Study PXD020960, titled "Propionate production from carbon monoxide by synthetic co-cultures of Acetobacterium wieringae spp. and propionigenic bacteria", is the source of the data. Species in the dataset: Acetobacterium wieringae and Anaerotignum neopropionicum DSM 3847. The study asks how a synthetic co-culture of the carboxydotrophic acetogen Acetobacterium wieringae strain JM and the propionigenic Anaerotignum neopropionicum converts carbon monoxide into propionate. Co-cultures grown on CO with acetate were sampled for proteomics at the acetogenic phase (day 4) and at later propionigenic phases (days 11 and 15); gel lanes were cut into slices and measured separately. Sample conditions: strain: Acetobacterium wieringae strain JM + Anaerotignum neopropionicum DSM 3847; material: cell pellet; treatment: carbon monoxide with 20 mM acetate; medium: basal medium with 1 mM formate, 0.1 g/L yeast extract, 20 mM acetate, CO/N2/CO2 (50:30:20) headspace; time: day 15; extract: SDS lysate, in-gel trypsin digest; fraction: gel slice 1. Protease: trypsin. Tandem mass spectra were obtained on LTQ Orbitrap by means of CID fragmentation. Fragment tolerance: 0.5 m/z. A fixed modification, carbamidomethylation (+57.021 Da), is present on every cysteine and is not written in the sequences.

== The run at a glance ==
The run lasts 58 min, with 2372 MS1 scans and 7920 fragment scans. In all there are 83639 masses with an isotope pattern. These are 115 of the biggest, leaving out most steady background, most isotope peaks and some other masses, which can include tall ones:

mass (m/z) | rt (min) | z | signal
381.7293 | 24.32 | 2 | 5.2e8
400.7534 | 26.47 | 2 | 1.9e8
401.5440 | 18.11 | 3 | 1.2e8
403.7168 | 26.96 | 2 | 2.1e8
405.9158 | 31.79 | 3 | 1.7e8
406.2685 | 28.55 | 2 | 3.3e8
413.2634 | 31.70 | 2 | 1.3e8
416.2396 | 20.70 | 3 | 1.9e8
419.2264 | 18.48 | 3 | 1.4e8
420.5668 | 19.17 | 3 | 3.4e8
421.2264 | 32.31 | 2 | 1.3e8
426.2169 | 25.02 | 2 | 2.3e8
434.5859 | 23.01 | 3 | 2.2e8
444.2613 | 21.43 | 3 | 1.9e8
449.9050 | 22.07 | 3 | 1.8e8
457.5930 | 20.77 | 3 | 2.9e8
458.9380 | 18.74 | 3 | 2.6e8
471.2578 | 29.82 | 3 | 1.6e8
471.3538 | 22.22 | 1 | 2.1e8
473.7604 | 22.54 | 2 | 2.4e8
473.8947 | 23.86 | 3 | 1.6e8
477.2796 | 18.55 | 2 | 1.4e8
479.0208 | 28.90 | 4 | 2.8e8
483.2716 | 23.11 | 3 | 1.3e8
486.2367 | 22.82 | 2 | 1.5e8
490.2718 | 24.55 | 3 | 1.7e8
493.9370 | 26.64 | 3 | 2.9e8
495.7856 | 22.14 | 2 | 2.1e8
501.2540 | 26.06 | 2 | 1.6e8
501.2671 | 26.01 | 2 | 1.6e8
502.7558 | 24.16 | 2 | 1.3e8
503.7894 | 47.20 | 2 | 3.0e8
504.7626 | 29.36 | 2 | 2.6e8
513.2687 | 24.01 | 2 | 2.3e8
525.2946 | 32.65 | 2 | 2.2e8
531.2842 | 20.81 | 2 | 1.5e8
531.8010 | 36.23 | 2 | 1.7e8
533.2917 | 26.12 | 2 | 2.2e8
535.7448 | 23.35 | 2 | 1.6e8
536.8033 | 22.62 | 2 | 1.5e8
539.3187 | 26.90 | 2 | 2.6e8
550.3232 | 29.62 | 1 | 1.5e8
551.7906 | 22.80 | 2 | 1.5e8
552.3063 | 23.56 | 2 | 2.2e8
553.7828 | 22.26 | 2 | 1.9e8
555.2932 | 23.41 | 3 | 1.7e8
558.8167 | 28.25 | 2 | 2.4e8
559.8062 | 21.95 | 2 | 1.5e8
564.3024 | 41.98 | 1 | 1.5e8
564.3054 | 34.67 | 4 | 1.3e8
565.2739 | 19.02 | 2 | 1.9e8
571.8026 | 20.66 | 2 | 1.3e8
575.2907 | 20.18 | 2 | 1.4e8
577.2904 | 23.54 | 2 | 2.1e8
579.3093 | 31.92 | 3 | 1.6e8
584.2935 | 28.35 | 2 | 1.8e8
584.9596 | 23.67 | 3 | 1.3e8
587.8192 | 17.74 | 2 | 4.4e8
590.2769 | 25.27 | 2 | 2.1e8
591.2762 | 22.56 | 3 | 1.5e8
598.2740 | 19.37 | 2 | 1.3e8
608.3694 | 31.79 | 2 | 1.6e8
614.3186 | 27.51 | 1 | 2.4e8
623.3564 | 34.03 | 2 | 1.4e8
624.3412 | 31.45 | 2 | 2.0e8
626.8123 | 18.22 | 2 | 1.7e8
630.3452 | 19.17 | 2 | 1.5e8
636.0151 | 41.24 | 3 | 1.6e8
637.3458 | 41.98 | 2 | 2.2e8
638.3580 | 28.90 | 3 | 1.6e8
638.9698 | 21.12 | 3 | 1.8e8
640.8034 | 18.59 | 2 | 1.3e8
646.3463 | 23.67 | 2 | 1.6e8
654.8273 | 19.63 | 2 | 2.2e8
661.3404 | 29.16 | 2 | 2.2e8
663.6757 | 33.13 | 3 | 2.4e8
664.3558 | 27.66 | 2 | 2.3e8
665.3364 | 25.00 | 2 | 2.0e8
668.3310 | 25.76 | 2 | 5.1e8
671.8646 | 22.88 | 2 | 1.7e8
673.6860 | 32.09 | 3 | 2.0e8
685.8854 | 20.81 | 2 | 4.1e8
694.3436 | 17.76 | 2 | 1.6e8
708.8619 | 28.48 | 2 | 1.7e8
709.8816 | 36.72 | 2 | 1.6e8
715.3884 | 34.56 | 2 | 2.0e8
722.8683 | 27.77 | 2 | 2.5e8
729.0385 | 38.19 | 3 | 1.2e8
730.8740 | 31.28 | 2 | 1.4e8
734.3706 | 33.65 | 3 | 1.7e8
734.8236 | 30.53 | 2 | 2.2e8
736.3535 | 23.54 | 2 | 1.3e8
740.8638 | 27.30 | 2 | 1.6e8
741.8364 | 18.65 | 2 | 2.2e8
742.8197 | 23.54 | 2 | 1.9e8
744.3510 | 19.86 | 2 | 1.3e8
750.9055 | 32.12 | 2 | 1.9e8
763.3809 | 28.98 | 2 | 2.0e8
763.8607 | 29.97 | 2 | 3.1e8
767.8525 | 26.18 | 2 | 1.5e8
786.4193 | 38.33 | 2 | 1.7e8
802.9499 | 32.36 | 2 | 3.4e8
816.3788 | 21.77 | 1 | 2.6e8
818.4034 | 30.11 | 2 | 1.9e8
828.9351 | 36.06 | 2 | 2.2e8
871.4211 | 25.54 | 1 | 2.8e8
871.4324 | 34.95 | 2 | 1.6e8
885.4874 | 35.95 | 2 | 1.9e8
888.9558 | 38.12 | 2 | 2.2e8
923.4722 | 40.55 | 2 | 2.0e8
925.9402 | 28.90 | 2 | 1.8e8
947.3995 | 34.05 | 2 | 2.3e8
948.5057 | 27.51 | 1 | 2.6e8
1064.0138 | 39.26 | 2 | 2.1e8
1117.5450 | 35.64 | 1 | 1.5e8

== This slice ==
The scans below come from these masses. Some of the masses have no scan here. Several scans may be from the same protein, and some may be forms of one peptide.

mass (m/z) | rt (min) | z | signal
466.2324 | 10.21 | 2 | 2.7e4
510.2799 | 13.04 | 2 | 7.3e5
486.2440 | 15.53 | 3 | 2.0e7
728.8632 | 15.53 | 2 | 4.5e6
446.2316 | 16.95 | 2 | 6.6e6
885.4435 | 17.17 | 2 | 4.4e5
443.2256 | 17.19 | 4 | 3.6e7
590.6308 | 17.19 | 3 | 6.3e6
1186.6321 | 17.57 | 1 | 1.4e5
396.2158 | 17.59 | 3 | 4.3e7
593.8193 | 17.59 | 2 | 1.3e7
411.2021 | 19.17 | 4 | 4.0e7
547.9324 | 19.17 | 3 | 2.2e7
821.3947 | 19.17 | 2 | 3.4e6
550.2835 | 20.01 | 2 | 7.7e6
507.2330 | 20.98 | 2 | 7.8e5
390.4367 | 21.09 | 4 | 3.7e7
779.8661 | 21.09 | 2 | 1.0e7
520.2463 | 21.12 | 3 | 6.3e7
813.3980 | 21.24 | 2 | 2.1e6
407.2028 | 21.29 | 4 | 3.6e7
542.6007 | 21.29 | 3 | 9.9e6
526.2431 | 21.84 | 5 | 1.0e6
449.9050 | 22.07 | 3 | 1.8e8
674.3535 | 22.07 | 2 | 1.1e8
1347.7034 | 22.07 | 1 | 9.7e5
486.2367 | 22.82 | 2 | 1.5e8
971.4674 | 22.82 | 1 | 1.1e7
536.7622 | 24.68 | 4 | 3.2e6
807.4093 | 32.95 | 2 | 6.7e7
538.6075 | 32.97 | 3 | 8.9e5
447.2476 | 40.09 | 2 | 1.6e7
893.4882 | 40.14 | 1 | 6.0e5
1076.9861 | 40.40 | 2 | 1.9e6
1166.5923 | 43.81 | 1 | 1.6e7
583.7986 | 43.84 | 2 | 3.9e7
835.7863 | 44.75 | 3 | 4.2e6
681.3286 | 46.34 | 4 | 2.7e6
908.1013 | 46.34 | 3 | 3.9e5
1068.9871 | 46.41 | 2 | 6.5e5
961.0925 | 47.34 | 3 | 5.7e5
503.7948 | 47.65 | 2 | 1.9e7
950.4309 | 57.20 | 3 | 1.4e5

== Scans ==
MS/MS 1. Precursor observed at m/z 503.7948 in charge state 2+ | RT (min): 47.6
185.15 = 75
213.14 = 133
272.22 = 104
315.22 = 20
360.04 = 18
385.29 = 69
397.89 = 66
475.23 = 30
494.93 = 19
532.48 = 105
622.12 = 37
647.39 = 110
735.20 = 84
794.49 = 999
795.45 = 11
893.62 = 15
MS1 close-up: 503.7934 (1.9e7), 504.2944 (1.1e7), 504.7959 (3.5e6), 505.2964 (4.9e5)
Identified fragments: a2 at 185.15, b2 at 213.14, y2 at 272.22, y5-H2O 2+ at 315.22, y3 at 385.29, y6 2+ at 397.89, b4 at 475.23, y4 at 532.48, b5 at 622.12, y5 at 647.39, b6 at 735.20, y6 at 794.49, y6 13C at 795.45, y7 at 893.62
Suggested sequence: LVFDFLPR
Chance of being right: 90%

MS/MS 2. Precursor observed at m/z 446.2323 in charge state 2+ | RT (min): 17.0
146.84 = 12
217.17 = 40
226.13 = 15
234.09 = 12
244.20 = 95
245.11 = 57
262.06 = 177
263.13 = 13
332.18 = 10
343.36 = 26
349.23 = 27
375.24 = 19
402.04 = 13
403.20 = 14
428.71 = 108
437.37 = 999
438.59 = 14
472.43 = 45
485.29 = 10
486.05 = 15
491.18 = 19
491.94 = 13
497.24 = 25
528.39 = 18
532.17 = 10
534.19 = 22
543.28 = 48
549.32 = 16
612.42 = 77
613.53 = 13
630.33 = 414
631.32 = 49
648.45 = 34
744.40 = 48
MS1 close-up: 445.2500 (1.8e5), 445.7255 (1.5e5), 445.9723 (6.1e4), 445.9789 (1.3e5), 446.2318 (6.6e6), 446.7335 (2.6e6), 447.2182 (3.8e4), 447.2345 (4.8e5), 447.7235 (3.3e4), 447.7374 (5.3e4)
Identified fragments: y2 or b2-H2O at 244.20, b2 at 262.06, y3 at 343.36, b3 at 349.23, precursor-H2O 2+ at 437.37, y4 at 472.43, y5 at 543.28, y6-H2O at 612.42, y6-H2O 13C at 613.53, y6 at 630.33, b6 at 648.45, y7 at 744.40
Suggested sequence: FNSAEVPK
Chance of being right: 99%

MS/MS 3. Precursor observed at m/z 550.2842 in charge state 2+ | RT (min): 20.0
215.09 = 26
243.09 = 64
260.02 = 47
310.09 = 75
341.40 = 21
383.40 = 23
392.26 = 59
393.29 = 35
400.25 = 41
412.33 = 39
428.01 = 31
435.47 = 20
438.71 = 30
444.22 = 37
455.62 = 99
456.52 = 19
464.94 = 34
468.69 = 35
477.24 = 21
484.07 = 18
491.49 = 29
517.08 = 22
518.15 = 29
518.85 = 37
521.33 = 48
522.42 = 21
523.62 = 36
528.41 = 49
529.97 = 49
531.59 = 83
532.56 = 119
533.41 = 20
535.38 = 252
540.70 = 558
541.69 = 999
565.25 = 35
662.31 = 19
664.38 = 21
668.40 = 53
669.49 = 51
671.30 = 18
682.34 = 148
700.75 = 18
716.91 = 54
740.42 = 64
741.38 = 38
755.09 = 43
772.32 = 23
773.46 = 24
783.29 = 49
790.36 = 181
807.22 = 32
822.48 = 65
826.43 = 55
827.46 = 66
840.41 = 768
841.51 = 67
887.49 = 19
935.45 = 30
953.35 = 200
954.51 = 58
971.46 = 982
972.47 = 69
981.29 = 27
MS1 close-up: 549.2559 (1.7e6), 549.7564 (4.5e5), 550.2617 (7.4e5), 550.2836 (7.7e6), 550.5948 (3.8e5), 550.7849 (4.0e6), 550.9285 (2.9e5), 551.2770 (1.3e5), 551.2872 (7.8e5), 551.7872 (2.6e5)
Identified fragments: b2-NH3 at 243.09, y2 at 310.09, b4-H2O at 400.25, y4 at 535.38, precursor-H2O 2+ at 541.69, b5 at 565.25, b6 at 662.31, y5 at 682.34, b7-H2O at 772.32, b7 at 790.36, y7-H2O at 822.48, y7 at 840.41, y7 13C at 841.51, b8-H2O at 935.45, b8 at 953.35, y8 at 971.46, y8 13C at 972.47
Suggested sequence: KMGTFPQYK
Chance of being right: 99%

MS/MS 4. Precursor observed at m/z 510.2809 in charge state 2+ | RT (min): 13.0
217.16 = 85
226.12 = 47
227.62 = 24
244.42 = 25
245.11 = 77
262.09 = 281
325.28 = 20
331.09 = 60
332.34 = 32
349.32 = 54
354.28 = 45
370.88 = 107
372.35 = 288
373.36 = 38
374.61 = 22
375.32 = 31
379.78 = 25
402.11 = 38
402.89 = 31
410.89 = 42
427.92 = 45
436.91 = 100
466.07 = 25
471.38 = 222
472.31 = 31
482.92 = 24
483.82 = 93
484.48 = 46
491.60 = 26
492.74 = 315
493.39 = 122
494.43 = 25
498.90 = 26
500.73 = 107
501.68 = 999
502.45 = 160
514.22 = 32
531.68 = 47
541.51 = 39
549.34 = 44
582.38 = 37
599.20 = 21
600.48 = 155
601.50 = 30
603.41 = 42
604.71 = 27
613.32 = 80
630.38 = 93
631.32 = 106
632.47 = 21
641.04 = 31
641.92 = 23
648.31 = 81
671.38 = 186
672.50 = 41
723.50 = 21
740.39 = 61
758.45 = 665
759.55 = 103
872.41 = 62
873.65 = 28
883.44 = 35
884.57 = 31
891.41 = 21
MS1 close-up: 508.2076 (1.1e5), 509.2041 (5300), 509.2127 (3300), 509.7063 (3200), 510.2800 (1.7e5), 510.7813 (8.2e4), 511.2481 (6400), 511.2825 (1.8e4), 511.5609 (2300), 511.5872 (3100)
Compared with scan 2, this peptide measures about 128.10 Da heavier. The peaks in common include scan 2's b2 and b6. Moved by the same mass: that scan's y3 to 471.38 (y4 here), y4 to 600.48 (y5 here), y5 to 671.38 (y6 here), y6 to 758.45 (y7 here), y7 to 872.41 (y8 here).
Identified fragments: b2-NH3 at 245.11, b2 at 262.09, b3-H2O at 331.09, y3-H2O at 354.28, y7-H2O 2+ at 370.88, y3 at 372.35, y3 13C at 373.36, y7 2+ at 379.78, b4-H2O at 402.11, y8 2+ at 436.91, y4 at 471.38, y4 13C at 472.31, precursor-H2O 2+ at 501.68, b5 at 549.34, y5-H2O at 582.38, y5 at 600.48, y5 13C at 601.50, b6-H2O at 630.38, b6-NH3 at 631.32, b6-NH3 13C at 632.47, b6 at 648.31, y6 at 671.38, y6 13C at 672.50, y7-H2O at 740.39, y7 at 758.45, y7 13C at 759.55, y8 at 872.41
Suggested sequence: FNSAEVPKK
Chance of being right: 99%

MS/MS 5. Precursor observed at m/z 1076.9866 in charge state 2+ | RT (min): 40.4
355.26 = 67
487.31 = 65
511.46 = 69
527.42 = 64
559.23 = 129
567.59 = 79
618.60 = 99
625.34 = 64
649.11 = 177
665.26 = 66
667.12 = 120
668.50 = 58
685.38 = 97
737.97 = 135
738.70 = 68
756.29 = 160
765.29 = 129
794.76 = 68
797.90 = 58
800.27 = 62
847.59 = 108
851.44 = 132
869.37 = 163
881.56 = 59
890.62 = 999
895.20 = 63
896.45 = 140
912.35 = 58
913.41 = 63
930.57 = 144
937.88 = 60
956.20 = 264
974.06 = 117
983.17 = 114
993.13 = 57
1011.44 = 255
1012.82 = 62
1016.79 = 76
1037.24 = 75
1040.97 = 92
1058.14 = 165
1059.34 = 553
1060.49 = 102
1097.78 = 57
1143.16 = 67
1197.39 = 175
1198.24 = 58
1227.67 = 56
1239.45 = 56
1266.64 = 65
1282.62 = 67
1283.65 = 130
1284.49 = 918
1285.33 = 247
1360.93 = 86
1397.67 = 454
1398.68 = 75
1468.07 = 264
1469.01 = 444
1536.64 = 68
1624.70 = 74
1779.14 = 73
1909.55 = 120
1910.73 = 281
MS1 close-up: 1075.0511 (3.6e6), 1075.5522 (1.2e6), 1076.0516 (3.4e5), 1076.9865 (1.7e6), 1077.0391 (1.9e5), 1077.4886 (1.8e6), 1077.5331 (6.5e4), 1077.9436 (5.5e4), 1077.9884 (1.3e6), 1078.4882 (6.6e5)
Identified fragments: y3-NH3 at 355.26, y4 at 487.31, b6-H2O at 667.12, b6 at 685.38, b7 at 756.29, y6 at 765.29, b8-H2O at 851.44, b8 at 869.37, y16-H2O 2+ at 881.56, y16 2+ at 890.62, y7 at 896.45, y17 2+ or b9 at 956.20, y8 at 1011.44, y10 at 1197.39, y10 13C at 1198.24, b12-H2O at 1239.45, y11 at 1284.49, y11 13C at 1285.33, y12 at 1397.67, y12 13C at 1398.68, y13 at 1469.01, b17 at 1909.55, y17 at 1910.73
Suggested sequence: ELMPTIAISDADMM[Oxidation]MDQPK
Chance of being right: 70%
Also possible: ELMPTIAISDADMMM[Oxidation]DQPK 25%

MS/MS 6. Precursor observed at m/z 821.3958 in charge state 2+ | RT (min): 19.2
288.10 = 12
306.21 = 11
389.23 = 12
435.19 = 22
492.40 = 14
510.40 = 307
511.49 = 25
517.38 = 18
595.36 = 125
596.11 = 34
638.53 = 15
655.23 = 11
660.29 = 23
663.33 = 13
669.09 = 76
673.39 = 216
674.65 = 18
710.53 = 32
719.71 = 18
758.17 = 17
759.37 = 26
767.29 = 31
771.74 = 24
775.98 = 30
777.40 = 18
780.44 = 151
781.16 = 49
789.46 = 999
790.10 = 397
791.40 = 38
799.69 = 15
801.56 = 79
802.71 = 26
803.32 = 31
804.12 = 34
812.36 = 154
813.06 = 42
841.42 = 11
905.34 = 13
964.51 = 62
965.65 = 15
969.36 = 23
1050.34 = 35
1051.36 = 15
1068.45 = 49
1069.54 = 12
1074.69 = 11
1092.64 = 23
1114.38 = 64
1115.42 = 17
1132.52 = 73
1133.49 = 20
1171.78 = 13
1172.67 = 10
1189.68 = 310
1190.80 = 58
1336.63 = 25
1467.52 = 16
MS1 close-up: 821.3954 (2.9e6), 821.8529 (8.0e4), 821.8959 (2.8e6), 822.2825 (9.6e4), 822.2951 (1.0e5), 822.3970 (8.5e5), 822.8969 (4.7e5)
Identified fragments: b3 at 306.21, b4-H2O at 435.19, y4 at 510.40, y4 13C at 511.49, y9 2+ at 595.36, b6-H2O at 660.29, y10 2+ at 669.09, y5 at 673.39, y11-H2O 2+ at 710.53, y6 at 801.56, y6 13C at 802.71, precursor-H2O 2+ at 812.36, b7 at 841.42, y7 at 964.51, y7 13C at 965.65, b8 at 969.36, y8 at 1092.64, b9 at 1132.52, b9 13C at 1133.49, y9 at 1189.68, y9 13C at 1190.80, y10 at 1336.63
Suggested sequence: M[Oxidation]GTFPQYKYPHTR
Chance of being right: 99%

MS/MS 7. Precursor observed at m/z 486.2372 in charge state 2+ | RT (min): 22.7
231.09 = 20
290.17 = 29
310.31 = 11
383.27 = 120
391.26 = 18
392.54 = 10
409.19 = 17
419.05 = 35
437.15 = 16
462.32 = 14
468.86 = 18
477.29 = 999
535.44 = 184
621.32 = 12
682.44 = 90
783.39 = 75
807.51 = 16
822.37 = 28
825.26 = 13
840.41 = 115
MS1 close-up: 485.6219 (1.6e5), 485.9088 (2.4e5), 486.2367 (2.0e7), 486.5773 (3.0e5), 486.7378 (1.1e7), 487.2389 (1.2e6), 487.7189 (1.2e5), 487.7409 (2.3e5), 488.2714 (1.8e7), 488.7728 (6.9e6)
Against scan 3, the neutral mass is about 128.09 Da lighter. Shared peaks include scan 3's y4, y5 and y7.
Identified fragments: b3 at 290.17, y6-H2O 2+ at 383.27, b4-H2O at 419.05, precursor-H2O 2+ at 477.29, y4 at 535.44, y5 at 682.44, y6 at 783.39, y7-H2O at 822.37, y7 at 840.41
Suggested sequence: MGTFPQYK
Chance of being right: 99%

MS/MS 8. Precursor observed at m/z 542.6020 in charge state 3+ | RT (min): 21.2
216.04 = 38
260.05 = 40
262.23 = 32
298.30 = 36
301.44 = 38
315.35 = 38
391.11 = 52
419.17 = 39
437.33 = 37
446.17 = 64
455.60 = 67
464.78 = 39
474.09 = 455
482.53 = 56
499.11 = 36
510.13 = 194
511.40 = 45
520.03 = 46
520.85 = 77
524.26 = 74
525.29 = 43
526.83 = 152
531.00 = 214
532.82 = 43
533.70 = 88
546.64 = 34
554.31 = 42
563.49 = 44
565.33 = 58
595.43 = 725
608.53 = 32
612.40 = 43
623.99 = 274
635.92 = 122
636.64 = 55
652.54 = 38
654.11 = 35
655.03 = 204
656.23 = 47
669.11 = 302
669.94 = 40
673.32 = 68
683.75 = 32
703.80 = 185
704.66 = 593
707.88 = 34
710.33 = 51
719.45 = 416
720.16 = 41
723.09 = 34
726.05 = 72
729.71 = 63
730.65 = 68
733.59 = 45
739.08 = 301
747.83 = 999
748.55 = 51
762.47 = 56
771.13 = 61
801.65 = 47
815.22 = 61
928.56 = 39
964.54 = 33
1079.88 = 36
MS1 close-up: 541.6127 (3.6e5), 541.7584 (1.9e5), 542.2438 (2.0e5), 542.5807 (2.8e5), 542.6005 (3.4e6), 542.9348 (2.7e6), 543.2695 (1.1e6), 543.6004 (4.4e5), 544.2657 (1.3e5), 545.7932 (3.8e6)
Against scan 6, the neutral mass is about 15.99 Da lighter. Shared peaks include scan 6's y4, y5, y7, y9 2+ and y10 2+.
Identified fragments: b4-H2O at 419.17, b4 at 437.33, y4 at 510.13, y9 2+ at 595.43, y10 2+ at 669.11, y5 at 673.32, y11 2+ at 719.45, y12-H2O 2+ at 739.08, y12 2+ at 747.83, y7 at 964.54
Suggested sequence: MGTFPQYKYPHTR
Chance of being right: 99%

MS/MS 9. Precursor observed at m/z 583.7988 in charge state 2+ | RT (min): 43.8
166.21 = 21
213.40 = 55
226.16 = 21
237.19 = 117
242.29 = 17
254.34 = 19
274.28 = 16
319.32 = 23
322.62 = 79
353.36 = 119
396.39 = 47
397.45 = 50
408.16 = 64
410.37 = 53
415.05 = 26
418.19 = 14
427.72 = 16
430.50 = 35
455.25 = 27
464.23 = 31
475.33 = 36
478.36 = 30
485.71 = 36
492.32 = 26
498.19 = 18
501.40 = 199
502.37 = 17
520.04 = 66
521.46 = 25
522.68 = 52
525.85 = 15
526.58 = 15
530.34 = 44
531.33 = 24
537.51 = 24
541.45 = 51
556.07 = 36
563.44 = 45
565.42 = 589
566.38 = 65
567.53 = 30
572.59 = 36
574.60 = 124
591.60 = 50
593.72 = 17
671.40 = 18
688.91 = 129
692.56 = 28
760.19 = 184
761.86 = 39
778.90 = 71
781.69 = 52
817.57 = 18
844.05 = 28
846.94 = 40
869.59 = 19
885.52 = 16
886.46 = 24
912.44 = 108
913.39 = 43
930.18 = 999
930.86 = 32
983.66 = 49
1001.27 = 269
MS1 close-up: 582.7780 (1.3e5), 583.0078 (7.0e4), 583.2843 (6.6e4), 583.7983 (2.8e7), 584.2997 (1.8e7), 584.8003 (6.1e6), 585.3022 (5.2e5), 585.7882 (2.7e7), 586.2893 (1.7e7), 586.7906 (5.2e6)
Identified fragments: y2 at 237.19, precursor-H2O 2+ at 574.60, b7 at 688.91, b8 at 760.19, b10-H2O at 912.44, b10 at 930.18, b11 at 1001.27
Suggested sequence: MANASTIAGIAF
Chance of being right: 99%

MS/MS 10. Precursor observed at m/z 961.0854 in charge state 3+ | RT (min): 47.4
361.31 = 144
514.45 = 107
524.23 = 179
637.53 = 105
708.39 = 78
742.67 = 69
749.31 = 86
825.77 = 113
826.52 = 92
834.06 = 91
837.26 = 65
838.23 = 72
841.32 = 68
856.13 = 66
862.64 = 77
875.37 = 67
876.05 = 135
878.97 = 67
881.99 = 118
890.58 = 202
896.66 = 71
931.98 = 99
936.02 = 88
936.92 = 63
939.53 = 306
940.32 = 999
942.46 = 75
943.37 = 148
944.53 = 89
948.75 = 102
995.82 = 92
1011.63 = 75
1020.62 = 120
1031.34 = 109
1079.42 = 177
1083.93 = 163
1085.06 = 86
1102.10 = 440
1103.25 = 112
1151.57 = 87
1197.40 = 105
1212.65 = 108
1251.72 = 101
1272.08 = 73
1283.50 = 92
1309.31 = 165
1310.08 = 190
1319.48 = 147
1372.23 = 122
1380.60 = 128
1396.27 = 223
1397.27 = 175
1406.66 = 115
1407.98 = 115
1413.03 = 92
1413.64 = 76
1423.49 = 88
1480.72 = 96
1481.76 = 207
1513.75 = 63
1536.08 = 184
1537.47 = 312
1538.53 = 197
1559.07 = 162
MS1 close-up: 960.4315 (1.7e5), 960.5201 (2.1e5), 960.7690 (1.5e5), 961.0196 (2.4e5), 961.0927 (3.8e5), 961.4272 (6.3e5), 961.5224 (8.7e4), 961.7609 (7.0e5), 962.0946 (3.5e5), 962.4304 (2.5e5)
Identified fragments: b13 2+ at 742.67, y6 at 749.31, b15-H2O 2+ at 834.06, y16 2+ at 890.58, b17 2+ at 936.02, y18 2+ at 1020.62, y10 at 1197.40, b23 2+ at 1319.48, b12 at 1413.64
Suggested sequence: YSIADYELM[Oxidation]PTIAISDADM[Oxidation]MMDQPK
Chance of being right: 70%
Also possible: YSIADYELM[Oxidation]PTIAISDADMM[Oxidation]MDQPK 10%; YSIADYELM[Oxidation]PTIAISDADMMM[Oxidation]DQPK 10%

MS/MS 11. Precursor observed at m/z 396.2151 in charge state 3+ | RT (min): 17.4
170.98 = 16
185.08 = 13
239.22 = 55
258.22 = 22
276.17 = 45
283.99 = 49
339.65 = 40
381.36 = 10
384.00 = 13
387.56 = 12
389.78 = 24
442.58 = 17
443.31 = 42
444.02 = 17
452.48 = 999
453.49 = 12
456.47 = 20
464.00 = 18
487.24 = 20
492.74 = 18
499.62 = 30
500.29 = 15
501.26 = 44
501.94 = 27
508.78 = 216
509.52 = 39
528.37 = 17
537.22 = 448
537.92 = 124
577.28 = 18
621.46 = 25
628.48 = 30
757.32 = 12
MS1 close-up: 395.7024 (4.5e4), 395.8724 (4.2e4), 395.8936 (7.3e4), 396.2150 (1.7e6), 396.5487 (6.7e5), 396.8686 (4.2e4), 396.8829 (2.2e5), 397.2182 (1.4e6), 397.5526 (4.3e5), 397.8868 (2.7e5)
Identified fragments: y2-H2O at 258.22, y2 at 276.17, y9 3+ at 339.65, y8-H2O 2+ at 443.31, y8 2+ at 452.48, b9 2+ at 456.47, y9 2+ at 508.78, y10 2+ at 537.22, y5 at 621.46
Suggested sequence: LGLPGKTDEEK
Chance of being right: 99%

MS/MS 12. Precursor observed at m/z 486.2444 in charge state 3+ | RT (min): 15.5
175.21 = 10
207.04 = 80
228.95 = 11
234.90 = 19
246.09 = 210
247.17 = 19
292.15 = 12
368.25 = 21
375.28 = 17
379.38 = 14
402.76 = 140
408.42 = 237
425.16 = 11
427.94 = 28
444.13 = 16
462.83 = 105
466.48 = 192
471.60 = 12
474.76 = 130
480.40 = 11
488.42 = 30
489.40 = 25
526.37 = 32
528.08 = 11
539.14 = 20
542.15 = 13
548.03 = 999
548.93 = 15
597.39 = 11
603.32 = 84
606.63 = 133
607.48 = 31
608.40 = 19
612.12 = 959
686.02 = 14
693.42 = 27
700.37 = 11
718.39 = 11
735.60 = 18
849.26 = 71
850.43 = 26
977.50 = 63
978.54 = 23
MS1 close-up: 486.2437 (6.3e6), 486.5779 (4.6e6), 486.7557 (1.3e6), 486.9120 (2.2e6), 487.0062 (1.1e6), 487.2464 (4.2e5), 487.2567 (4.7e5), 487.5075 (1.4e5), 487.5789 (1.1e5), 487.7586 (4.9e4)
Identified fragments: a2 at 207.04, y2 at 246.09, y10 3+ at 408.42, b7 2+ at 427.94, y11 3+ at 462.83, y8 2+ at 466.48, y4 at 488.42, b4 at 526.37, y9 2+ at 548.03, y5 at 603.32, b10 2+ at 606.63, y10 2+ at 612.12, y11 2+ at 693.42, y6 at 718.39
Suggested sequence: AYKYGRDDIEAR
Chance of being right: 99%

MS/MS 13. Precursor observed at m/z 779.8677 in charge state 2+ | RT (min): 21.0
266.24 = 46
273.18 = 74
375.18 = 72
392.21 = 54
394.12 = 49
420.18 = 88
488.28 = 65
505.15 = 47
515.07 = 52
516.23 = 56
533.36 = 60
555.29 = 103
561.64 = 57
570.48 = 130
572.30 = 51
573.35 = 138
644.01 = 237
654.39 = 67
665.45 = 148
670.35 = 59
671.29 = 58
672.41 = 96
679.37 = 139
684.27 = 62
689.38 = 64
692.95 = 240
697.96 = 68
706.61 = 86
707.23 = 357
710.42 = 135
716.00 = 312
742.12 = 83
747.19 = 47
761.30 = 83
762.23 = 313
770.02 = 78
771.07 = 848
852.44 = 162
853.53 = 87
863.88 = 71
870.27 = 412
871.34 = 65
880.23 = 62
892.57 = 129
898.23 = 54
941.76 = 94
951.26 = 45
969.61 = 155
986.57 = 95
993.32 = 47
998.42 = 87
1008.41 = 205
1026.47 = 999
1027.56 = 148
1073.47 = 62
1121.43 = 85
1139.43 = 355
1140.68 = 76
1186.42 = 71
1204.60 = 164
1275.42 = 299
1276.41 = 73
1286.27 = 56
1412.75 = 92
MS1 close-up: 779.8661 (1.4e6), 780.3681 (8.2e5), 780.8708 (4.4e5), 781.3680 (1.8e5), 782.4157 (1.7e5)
Identified fragments: y2-H2O at 266.24, b3 at 273.18, a4 at 392.21, b4 at 420.18, b5-NH3 at 516.23, b5 at 533.36, y5-H2O at 555.29, y10 2+ at 570.48, b6-H2O at 572.30, y5 or b6-NH3 at 573.35, y11 2+ at 644.01, b7-NH3 at 672.41, y12 2+ at 679.37, b7 at 689.38, b13 2+ at 707.23, y6 at 710.42, precursor-H2O 2+ at 771.07, y7-H2O at 852.44, y7-H2O 13C at 853.53, y7 at 870.27, y7 13C at 871.34, y8 at 969.61, b9 at 986.57, y9-H2O at 1008.41, y9 at 1026.47, y9 13C at 1027.56, b10 at 1073.47, y10 at 1139.43, b11 at 1204.60, b12 at 1275.42, b12 13C at 1276.41, b13 at 1412.75
Suggested sequence: SNAFLGVCHSMAHK
Chance of being right: 99%

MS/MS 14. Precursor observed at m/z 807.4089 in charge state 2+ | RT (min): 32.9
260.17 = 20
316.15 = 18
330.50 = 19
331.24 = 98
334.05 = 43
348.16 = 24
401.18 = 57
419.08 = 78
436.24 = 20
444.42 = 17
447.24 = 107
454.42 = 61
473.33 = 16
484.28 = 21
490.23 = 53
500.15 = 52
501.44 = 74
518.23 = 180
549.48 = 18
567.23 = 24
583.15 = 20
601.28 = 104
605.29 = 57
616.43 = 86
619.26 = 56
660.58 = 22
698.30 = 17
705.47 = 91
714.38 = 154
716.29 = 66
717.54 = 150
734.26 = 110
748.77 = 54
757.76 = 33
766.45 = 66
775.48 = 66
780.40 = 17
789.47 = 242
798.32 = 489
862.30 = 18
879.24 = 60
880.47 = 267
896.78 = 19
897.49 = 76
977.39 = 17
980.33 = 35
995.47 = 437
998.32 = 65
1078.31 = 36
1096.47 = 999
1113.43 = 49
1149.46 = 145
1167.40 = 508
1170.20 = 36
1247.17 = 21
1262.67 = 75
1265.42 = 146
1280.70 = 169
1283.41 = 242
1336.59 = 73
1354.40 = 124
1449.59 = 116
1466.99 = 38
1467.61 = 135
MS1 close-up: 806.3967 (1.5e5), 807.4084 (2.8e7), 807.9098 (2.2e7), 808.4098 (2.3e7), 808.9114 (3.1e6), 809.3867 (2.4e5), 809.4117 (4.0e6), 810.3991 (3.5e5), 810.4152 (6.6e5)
Identified fragments: y2 at 260.17, b3-H2O at 316.15, y3 at 331.24, b3 at 334.05, a4 at 419.08, y4 at 444.42, b4 at 447.24, y5-NH3 at 484.28, a5 at 490.23, b5-H2O at 500.15, y5 at 501.44, b5 at 518.23, b6-H2O at 601.28, y6 at 616.43, b6 at 619.26, y13-H2O 2+ at 705.47, y13 2+ at 714.38, b7-H2O at 716.29, y7 at 717.54, b7 at 734.26, y14 2+ at 757.76, precursor-H2O 2+ at 798.32, b8-H2O at 879.24, y8 at 880.47, b8 at 897.49, b9-H2O at 980.33, y9 at 995.47, b9 at 998.32, y10 at 1096.47, b10 at 1113.43, y11-H2O at 1149.46, y11 at 1167.40, y12-H2O at 1262.67, b12-H2O at 1265.42, y12 at 1280.70, b12 at 1283.41, b13-H2O at 1336.59, b13 at 1354.40, b14-H2O at 1449.59, b14 at 1467.61
Suggested sequence: VSM[Oxidation]LATDYTDGLALK
Chance of being right: 99%

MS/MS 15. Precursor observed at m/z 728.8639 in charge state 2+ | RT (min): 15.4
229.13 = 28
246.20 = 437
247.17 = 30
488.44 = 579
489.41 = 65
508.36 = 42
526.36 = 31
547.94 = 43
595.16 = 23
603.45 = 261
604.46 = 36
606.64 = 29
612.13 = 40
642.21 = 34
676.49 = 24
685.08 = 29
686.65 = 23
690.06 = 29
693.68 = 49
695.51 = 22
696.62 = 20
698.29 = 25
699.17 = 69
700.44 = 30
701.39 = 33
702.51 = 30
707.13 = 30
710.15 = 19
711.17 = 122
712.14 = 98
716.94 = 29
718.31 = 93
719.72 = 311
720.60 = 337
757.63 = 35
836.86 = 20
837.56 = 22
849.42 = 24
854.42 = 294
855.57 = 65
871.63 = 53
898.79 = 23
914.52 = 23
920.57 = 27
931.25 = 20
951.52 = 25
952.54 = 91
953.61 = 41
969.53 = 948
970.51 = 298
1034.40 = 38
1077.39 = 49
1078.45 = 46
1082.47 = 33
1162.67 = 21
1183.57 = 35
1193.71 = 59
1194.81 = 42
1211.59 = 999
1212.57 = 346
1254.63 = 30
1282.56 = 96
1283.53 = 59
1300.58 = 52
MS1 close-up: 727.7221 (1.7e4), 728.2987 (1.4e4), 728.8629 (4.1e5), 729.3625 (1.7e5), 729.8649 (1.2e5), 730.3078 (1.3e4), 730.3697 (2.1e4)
The same neutral mass as scan 12, at another charge and at about the same time. Recurring here: scan 12's b4, y2, y4, y5, y6 and y9 2+.
Identified fragments: y2-NH3 at 229.13, y2 at 246.20, y4 at 488.44, y4 13C at 489.41, b4-H2O at 508.36, b4 at 526.36, y9 2+ at 547.94, y5 at 603.45, y5 13C at 604.46, y6-H2O at 700.44, y6-NH3 at 701.39, y6 at 718.31, precursor-H2O 2+ at 719.72, b7-NH3 at 837.56, b7 at 854.42, b7 13C at 855.57, y8-NH3 at 914.52, b8-H2O at 951.52, b8-NH3 at 952.54, b8-NH3 13C at 953.61, b8 at 969.53, b8 13C at 970.51, b9 at 1082.47, a10 at 1183.57, b10-H2O at 1193.71, b10-H2O 13C at 1194.81, b10 at 1211.59, b10 13C at 1212.57, a11 at 1254.63, b11 at 1282.56, b11 13C at 1283.53
Suggested sequence: AYKYGRDDIEAR
Chance of being right: 99%

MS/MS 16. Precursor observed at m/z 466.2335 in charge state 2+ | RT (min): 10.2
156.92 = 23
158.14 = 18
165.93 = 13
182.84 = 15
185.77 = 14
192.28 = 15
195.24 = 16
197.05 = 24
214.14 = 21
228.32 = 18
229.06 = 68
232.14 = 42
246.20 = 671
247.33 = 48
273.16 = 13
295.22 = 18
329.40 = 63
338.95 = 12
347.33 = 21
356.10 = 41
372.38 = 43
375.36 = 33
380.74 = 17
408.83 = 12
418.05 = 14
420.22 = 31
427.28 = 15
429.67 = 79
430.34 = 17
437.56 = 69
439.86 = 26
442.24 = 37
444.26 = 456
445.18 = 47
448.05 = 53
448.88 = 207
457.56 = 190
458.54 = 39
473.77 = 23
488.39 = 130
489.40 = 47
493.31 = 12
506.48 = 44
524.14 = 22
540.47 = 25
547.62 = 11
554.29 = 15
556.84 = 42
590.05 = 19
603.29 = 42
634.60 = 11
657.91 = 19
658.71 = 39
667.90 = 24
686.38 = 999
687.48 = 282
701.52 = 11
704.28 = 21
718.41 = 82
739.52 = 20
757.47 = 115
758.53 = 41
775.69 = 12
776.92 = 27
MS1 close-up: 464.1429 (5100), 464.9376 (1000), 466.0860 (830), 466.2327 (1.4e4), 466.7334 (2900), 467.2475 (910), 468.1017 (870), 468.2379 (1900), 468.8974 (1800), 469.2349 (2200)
Relative to scan 12, this peptide measures about 525.26 Da lighter. The peaks in common include that scan's y2, y4, y5 and y6.
Identified fragments: b2 at 214.14, y2 at 246.20, y3 at 375.36, b4 at 444.26, b4 13C at 445.18, precursor-H2O 2+ at 457.56, y4 at 488.39, y4 13C at 489.40, y5 at 603.29, b6 at 686.38, b6 13C at 687.48, y6 at 718.41, b7 at 757.47, b7 13C at 758.53
Suggested sequence: GRDDIEAR
Chance of being right: 99%

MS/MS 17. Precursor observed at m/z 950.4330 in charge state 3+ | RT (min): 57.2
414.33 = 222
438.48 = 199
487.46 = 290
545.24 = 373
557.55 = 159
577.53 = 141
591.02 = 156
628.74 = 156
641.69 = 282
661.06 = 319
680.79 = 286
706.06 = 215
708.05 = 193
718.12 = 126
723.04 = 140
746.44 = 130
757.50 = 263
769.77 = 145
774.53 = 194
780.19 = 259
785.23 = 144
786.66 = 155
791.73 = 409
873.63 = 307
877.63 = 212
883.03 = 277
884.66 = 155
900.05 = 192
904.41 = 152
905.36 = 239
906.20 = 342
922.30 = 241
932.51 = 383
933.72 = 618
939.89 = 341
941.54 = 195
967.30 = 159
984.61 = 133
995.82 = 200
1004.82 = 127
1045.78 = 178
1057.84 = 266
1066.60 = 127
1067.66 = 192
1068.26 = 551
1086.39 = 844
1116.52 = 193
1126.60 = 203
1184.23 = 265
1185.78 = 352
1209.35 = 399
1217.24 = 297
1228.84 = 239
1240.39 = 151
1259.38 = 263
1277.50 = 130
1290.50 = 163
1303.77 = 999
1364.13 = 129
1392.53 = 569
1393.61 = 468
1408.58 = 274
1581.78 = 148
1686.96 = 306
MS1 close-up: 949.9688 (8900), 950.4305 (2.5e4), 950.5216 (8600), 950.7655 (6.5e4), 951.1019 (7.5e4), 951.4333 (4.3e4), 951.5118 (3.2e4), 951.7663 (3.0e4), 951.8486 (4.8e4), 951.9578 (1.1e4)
Identified fragments: y4 at 487.46, y14-H2O 2+ at 774.53, b14 2+ at 791.73, y18 2+ at 1004.82, y9 at 1066.60, b9 at 1086.39, b20 2+ at 1116.52, b23 2+ at 1303.77, b14 at 1581.78
Suggested sequence: YSIADYELMPTIAISDADMMMDQPK
Chance of being right: 90%

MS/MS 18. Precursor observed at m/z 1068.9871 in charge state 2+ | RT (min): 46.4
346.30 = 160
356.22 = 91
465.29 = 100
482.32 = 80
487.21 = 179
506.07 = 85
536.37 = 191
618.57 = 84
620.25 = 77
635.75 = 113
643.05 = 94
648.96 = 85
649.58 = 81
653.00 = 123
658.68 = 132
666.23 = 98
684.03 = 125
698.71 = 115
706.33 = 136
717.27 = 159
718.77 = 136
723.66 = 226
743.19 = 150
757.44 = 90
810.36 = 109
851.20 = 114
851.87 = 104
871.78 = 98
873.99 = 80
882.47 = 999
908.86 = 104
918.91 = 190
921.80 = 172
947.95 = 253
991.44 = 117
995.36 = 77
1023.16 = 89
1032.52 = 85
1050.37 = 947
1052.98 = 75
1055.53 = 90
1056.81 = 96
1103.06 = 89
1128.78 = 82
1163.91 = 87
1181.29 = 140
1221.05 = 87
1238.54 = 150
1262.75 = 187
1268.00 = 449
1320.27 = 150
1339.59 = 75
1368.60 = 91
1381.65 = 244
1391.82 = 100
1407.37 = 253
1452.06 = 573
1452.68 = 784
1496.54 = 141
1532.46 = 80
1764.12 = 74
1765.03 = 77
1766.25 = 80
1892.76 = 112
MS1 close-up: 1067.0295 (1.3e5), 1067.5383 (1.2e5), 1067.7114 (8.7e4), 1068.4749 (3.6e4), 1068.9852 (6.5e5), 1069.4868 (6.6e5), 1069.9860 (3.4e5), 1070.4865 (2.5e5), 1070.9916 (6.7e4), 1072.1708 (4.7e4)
Identified fragments: a3 at 346.30, b3-H2O at 356.22, y4 at 487.21, y16 2+ at 882.47, y17 2+ at 947.95, y8 at 995.36, y10 at 1181.29, y12 at 1381.65, y13 at 1452.68
Suggested sequence: ELMPTIAISDADMMMDQPK
Chance of being right: 99%

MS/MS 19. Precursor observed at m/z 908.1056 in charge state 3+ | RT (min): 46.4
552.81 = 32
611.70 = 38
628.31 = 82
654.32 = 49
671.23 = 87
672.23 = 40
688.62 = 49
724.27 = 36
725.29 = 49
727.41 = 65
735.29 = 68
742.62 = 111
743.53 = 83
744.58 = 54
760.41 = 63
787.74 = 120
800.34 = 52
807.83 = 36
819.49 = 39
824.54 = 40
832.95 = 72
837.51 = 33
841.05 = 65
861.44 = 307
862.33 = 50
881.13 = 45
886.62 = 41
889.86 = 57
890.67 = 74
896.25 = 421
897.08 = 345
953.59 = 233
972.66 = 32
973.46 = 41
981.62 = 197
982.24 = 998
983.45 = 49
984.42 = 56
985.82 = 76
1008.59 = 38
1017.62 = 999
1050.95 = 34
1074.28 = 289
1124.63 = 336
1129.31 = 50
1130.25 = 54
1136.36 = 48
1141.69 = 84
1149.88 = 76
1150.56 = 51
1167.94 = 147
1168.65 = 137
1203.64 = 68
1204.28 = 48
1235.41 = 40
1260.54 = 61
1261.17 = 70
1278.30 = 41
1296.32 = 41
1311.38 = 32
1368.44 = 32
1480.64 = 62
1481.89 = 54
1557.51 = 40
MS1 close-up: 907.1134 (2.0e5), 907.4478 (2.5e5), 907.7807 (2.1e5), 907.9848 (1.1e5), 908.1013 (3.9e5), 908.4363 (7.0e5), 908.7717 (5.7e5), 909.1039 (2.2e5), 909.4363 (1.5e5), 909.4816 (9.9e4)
Identified fragments: b7-H2O at 671.23, b8 at 760.41, y14 2+ at 787.74, b9-NH3 at 800.34, y15 2+ at 861.44, y17 2+ at 953.59, y18 2+ at 982.24, y19 2+ at 1017.62, y20 2+ at 1074.28, y21 2+ at 1124.63, y22 2+ at 1167.94, y23 2+ at 1203.64, y24 2+ at 1260.54, y25 2+ at 1296.32
Suggested sequence: MANASTIAGIAFSNAFLGVCHSM[Oxidation]AHK
Chance of being right: 99%

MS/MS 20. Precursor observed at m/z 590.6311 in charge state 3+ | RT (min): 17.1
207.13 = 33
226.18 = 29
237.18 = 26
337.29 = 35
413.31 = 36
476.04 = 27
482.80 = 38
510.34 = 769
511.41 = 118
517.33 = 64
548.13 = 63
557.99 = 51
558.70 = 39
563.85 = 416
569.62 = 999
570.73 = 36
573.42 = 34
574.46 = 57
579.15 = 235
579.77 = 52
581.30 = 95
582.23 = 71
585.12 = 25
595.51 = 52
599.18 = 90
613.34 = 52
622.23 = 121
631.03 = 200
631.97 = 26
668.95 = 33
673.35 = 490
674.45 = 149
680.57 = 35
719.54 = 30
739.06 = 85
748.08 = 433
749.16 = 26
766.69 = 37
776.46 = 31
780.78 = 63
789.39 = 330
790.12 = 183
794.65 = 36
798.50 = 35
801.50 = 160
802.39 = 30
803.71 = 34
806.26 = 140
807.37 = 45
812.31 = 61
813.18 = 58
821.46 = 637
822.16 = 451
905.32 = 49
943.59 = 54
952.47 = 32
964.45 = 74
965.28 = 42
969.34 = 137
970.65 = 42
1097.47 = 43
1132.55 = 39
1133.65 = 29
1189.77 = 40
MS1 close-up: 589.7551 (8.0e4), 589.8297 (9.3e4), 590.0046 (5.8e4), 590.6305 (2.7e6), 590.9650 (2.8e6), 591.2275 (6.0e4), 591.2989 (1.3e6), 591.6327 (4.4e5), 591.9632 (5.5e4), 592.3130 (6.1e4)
Against scan 6, this peptide measures about 128.09 Da heavier. The peaks in common include that scan's y4, y5, y6, y7, y9, y9 2+ and y10 2+. Shifted by that mass: that scan's b7 to 969.34 (b8 here), b8 to 1097.47 (b9 here).
Identified fragments: y3 at 413.31, y7 2+ at 482.80, y4 at 510.34, y4 13C at 511.41, b5 at 581.30, y9 2+ at 595.51, b10-H2O 2+ or b10-NH3 2+ at 622.23, b10 2+ at 631.03, y10 2+ at 668.95, y5 at 673.35, y5 13C at 674.45, y11 2+ at 719.54, b12-H2O 2+ or y12-H2O 2+ at 739.06, y12 2+ or b12 2+ at 748.08, b13-H2O 2+ at 789.39, b13 2+ at 798.50, y6 at 801.50, y6 13C at 802.39, b7 at 806.26, b7 13C at 807.37, y13 2+ at 821.46, y7 at 964.45, y7 13C at 965.28, b8 at 969.34, b9 at 1097.47, y9 at 1189.77
Suggested sequence: KM[Oxidation]GTFPQYKYPHTR
Chance of being right: 99%

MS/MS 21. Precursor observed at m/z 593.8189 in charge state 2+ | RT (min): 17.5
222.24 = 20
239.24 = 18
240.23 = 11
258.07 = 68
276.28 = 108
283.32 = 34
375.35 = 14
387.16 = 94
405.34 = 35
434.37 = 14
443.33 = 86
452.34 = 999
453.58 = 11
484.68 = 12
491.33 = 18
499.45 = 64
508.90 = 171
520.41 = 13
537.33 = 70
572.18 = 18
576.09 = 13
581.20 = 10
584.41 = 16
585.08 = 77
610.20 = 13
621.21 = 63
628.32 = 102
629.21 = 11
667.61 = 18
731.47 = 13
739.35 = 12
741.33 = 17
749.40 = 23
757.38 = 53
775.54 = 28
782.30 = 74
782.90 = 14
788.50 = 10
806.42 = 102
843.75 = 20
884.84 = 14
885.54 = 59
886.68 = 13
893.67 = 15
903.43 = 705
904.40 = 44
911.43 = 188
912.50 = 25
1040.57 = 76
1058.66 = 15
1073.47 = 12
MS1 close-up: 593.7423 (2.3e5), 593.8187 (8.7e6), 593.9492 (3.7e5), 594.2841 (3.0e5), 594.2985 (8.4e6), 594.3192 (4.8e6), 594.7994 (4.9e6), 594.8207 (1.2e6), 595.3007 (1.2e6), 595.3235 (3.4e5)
The same neutral mass as scan 11, in a different charge state and at about the same time. Recurring here: scan 11's y2, y5, y8 2+, y9 2+ and y10 2+.
Identified fragments: y2-H2O at 258.07, y2 at 276.28, y3-H2O at 387.16, y3 at 405.34, y8-H2O 2+ at 443.33, y8 2+ at 452.34, y9 2+ at 508.90, y10 2+ at 537.33, precursor-H2O 2+ at 585.08, y5 at 621.21, y6 at 749.40, b8 at 782.30, y7 at 806.42, y8-H2O at 885.54, y8-H2O 13C at 886.68, y8 at 903.43, y8 13C at 904.40, b9 at 911.43, b9 13C at 912.50, b10 at 1040.57
Suggested sequence: LGLPGKTDEEK
Chance of being right: 99%

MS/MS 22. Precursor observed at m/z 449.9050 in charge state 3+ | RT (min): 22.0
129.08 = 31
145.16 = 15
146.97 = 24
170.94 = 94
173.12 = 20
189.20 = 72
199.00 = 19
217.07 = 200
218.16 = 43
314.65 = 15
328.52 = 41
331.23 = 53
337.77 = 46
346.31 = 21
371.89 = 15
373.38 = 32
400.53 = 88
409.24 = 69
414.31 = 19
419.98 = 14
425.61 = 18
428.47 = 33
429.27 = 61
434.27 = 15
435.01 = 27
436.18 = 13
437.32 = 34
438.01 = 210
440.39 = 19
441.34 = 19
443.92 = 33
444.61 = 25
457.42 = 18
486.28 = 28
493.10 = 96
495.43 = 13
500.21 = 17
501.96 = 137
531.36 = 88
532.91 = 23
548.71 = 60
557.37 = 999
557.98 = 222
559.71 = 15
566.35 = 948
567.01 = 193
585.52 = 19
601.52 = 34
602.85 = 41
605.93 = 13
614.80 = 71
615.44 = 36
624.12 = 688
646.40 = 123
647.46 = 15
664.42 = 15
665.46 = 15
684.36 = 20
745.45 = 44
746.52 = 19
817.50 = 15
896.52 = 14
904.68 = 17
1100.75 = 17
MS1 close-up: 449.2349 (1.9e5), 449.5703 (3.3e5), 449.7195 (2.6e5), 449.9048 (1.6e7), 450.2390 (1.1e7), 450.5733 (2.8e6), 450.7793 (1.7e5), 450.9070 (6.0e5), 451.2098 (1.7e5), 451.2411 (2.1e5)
Identified fragments: y1-H2O at 129.08, y1 at 146.97, a2 at 189.20, b2 at 217.07, y3 at 331.23, y7 2+ at 373.38, b7-H2O 2+ or b7-NH3 2+ at 400.53, b7 2+ at 409.24, y8 2+ at 437.32, y9-H2O 2+ or y9-NH3 2+ at 493.10, y9 2+ at 501.96, y5 at 531.36, y10 2+ at 566.35, b11 2+ at 601.52, y11-H2O 2+ at 614.80, y11 2+ at 624.12, y6 at 646.40, y6 13C at 647.46, b6-H2O at 684.36, y7 at 745.45, y7 13C at 746.52
Suggested sequence: TDEEKVDSLIAK
Chance of being right: 99%

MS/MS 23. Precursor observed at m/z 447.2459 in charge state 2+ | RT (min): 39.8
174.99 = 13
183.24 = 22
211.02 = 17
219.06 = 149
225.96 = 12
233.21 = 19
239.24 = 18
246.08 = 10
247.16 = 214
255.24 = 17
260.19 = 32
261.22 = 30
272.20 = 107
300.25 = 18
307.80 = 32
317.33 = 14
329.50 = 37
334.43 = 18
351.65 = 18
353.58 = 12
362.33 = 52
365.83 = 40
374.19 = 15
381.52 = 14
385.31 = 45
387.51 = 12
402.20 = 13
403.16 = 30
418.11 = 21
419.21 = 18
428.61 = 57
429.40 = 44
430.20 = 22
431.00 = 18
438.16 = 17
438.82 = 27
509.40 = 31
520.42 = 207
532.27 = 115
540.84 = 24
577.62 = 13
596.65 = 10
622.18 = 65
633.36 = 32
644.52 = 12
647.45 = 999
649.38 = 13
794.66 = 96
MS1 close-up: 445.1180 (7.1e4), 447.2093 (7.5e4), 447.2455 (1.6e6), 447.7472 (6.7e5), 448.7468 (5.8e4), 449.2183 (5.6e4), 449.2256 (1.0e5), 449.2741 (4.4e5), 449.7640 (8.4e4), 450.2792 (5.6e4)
Compared with scan 1, the neutral mass is about 113.10 Da lighter. The peaks in common include scan 1's y2, y3, y4, y5 and y6. Shifted by that mass: that scan's b4 to 362.33 (b3 here), b5 to 509.40 (b4 here), b6 to 622.18 (b5 here).
Identified fragments: a2 at 219.06, b2 at 247.16, y2 at 272.20, b3 at 362.33, y3 at 385.31, b4 at 509.40, y4 at 532.27, b5 at 622.18, y5 at 647.45, y6 at 794.66
Suggested sequence: VFDFLPR
Chance of being right: 99%

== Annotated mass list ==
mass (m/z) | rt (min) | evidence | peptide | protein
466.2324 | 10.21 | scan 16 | GRDDIEAR | adhE
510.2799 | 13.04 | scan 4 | FNSAEVPKK | adhE
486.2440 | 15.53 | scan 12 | AYKYGRDDIEAR | adhE
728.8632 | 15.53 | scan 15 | AYKYGRDDIEAR | adhE
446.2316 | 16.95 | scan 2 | FNSAEVPK | adhE
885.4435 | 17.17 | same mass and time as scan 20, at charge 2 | KM[Oxidation]GTFPQYKYPHTR | adhE
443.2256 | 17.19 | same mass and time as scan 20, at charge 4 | KM[Oxidation]GTFPQYKYPHTR | adhE
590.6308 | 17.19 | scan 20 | KM[Oxidation]GTFPQYKYPHTR | adhE
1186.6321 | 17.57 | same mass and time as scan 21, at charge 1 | LGLPGKTDEEK | adhE
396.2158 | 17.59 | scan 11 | LGLPGKTDEEK | adhE
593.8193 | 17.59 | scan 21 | LGLPGKTDEEK | adhE
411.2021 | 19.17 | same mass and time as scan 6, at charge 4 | M[Oxidation]GTFPQYKYPHTR | adhE
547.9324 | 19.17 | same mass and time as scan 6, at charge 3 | M[Oxidation]GTFPQYKYPHTR | adhE
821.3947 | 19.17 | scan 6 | M[Oxidation]GTFPQYKYPHTR | adhE
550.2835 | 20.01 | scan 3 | KMGTFPQYK | adhE
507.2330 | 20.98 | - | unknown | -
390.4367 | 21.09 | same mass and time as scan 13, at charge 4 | SNAFLGVCHSMAHK | adhE
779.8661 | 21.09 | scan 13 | SNAFLGVCHSMAHK | adhE
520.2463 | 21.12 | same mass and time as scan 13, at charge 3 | SNAFLGVCHSMAHK | adhE
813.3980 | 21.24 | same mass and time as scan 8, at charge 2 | MGTFPQYKYPHTR | adhE
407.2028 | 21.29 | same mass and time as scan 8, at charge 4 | MGTFPQYKYPHTR | adhE
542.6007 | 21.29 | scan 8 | MGTFPQYKYPHTR | adhE
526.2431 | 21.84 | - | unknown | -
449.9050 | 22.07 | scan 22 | TDEEKVDSLIAK | adhE
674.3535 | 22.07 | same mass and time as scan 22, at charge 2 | TDEEKVDSLIAK | adhE
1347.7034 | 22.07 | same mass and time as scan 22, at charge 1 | TDEEKVDSLIAK | adhE
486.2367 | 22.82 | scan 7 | MGTFPQYK | adhE
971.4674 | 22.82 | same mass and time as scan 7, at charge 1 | MGTFPQYK | adhE
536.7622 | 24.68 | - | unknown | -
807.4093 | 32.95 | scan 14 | VSM[Oxidation]LATDYTDGLALK | adhE
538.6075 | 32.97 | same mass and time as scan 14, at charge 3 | VSM[Oxidation]LATDYTDGLALK | adhE
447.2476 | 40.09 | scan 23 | VFDFLPR | adhE
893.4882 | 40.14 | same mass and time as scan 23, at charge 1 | VFDFLPR | adhE
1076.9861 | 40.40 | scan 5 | ELMPTIAISDADMM[Oxidation]MDQPK (site uncertain) | adhE
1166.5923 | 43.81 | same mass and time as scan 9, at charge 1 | MANASTIAGIAF | adhE
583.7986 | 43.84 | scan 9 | MANASTIAGIAF | adhE
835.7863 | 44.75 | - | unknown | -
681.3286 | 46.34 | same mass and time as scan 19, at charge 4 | MANASTIAGIAFSNAFLGVCHSM[Oxidation]AHK | adhE
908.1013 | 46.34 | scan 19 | MANASTIAGIAFSNAFLGVCHSM[Oxidation]AHK | adhE
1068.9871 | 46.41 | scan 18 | ELMPTIAISDADMMMDQPK | adhE
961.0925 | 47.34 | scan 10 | YSIADYELM[Oxidation]PTIAISDADM[Oxidation]MMDQPK (site uncertain) | adhE
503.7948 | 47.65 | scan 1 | LVFDFLPR | adhE
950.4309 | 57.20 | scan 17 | YSIADYELMPTIAISDADMMMDQPK | adhE

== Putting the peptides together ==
- Scans 1, 2, 3, 4, 5, 6, 7, 8, 9, 10, 11, 12, 13, 14, 15, 16, 17, 18, 19, 20, 21, 22 and 23: 18 peptides of Aldehyde-alcohol dehydrogenase (adhE, A0A136WFY6, Anaerotignum neopropionicum). These scans cover residues 637-661, 680-694, 698-717, 720-745, 768-789 and 799-816 of its 880 residues.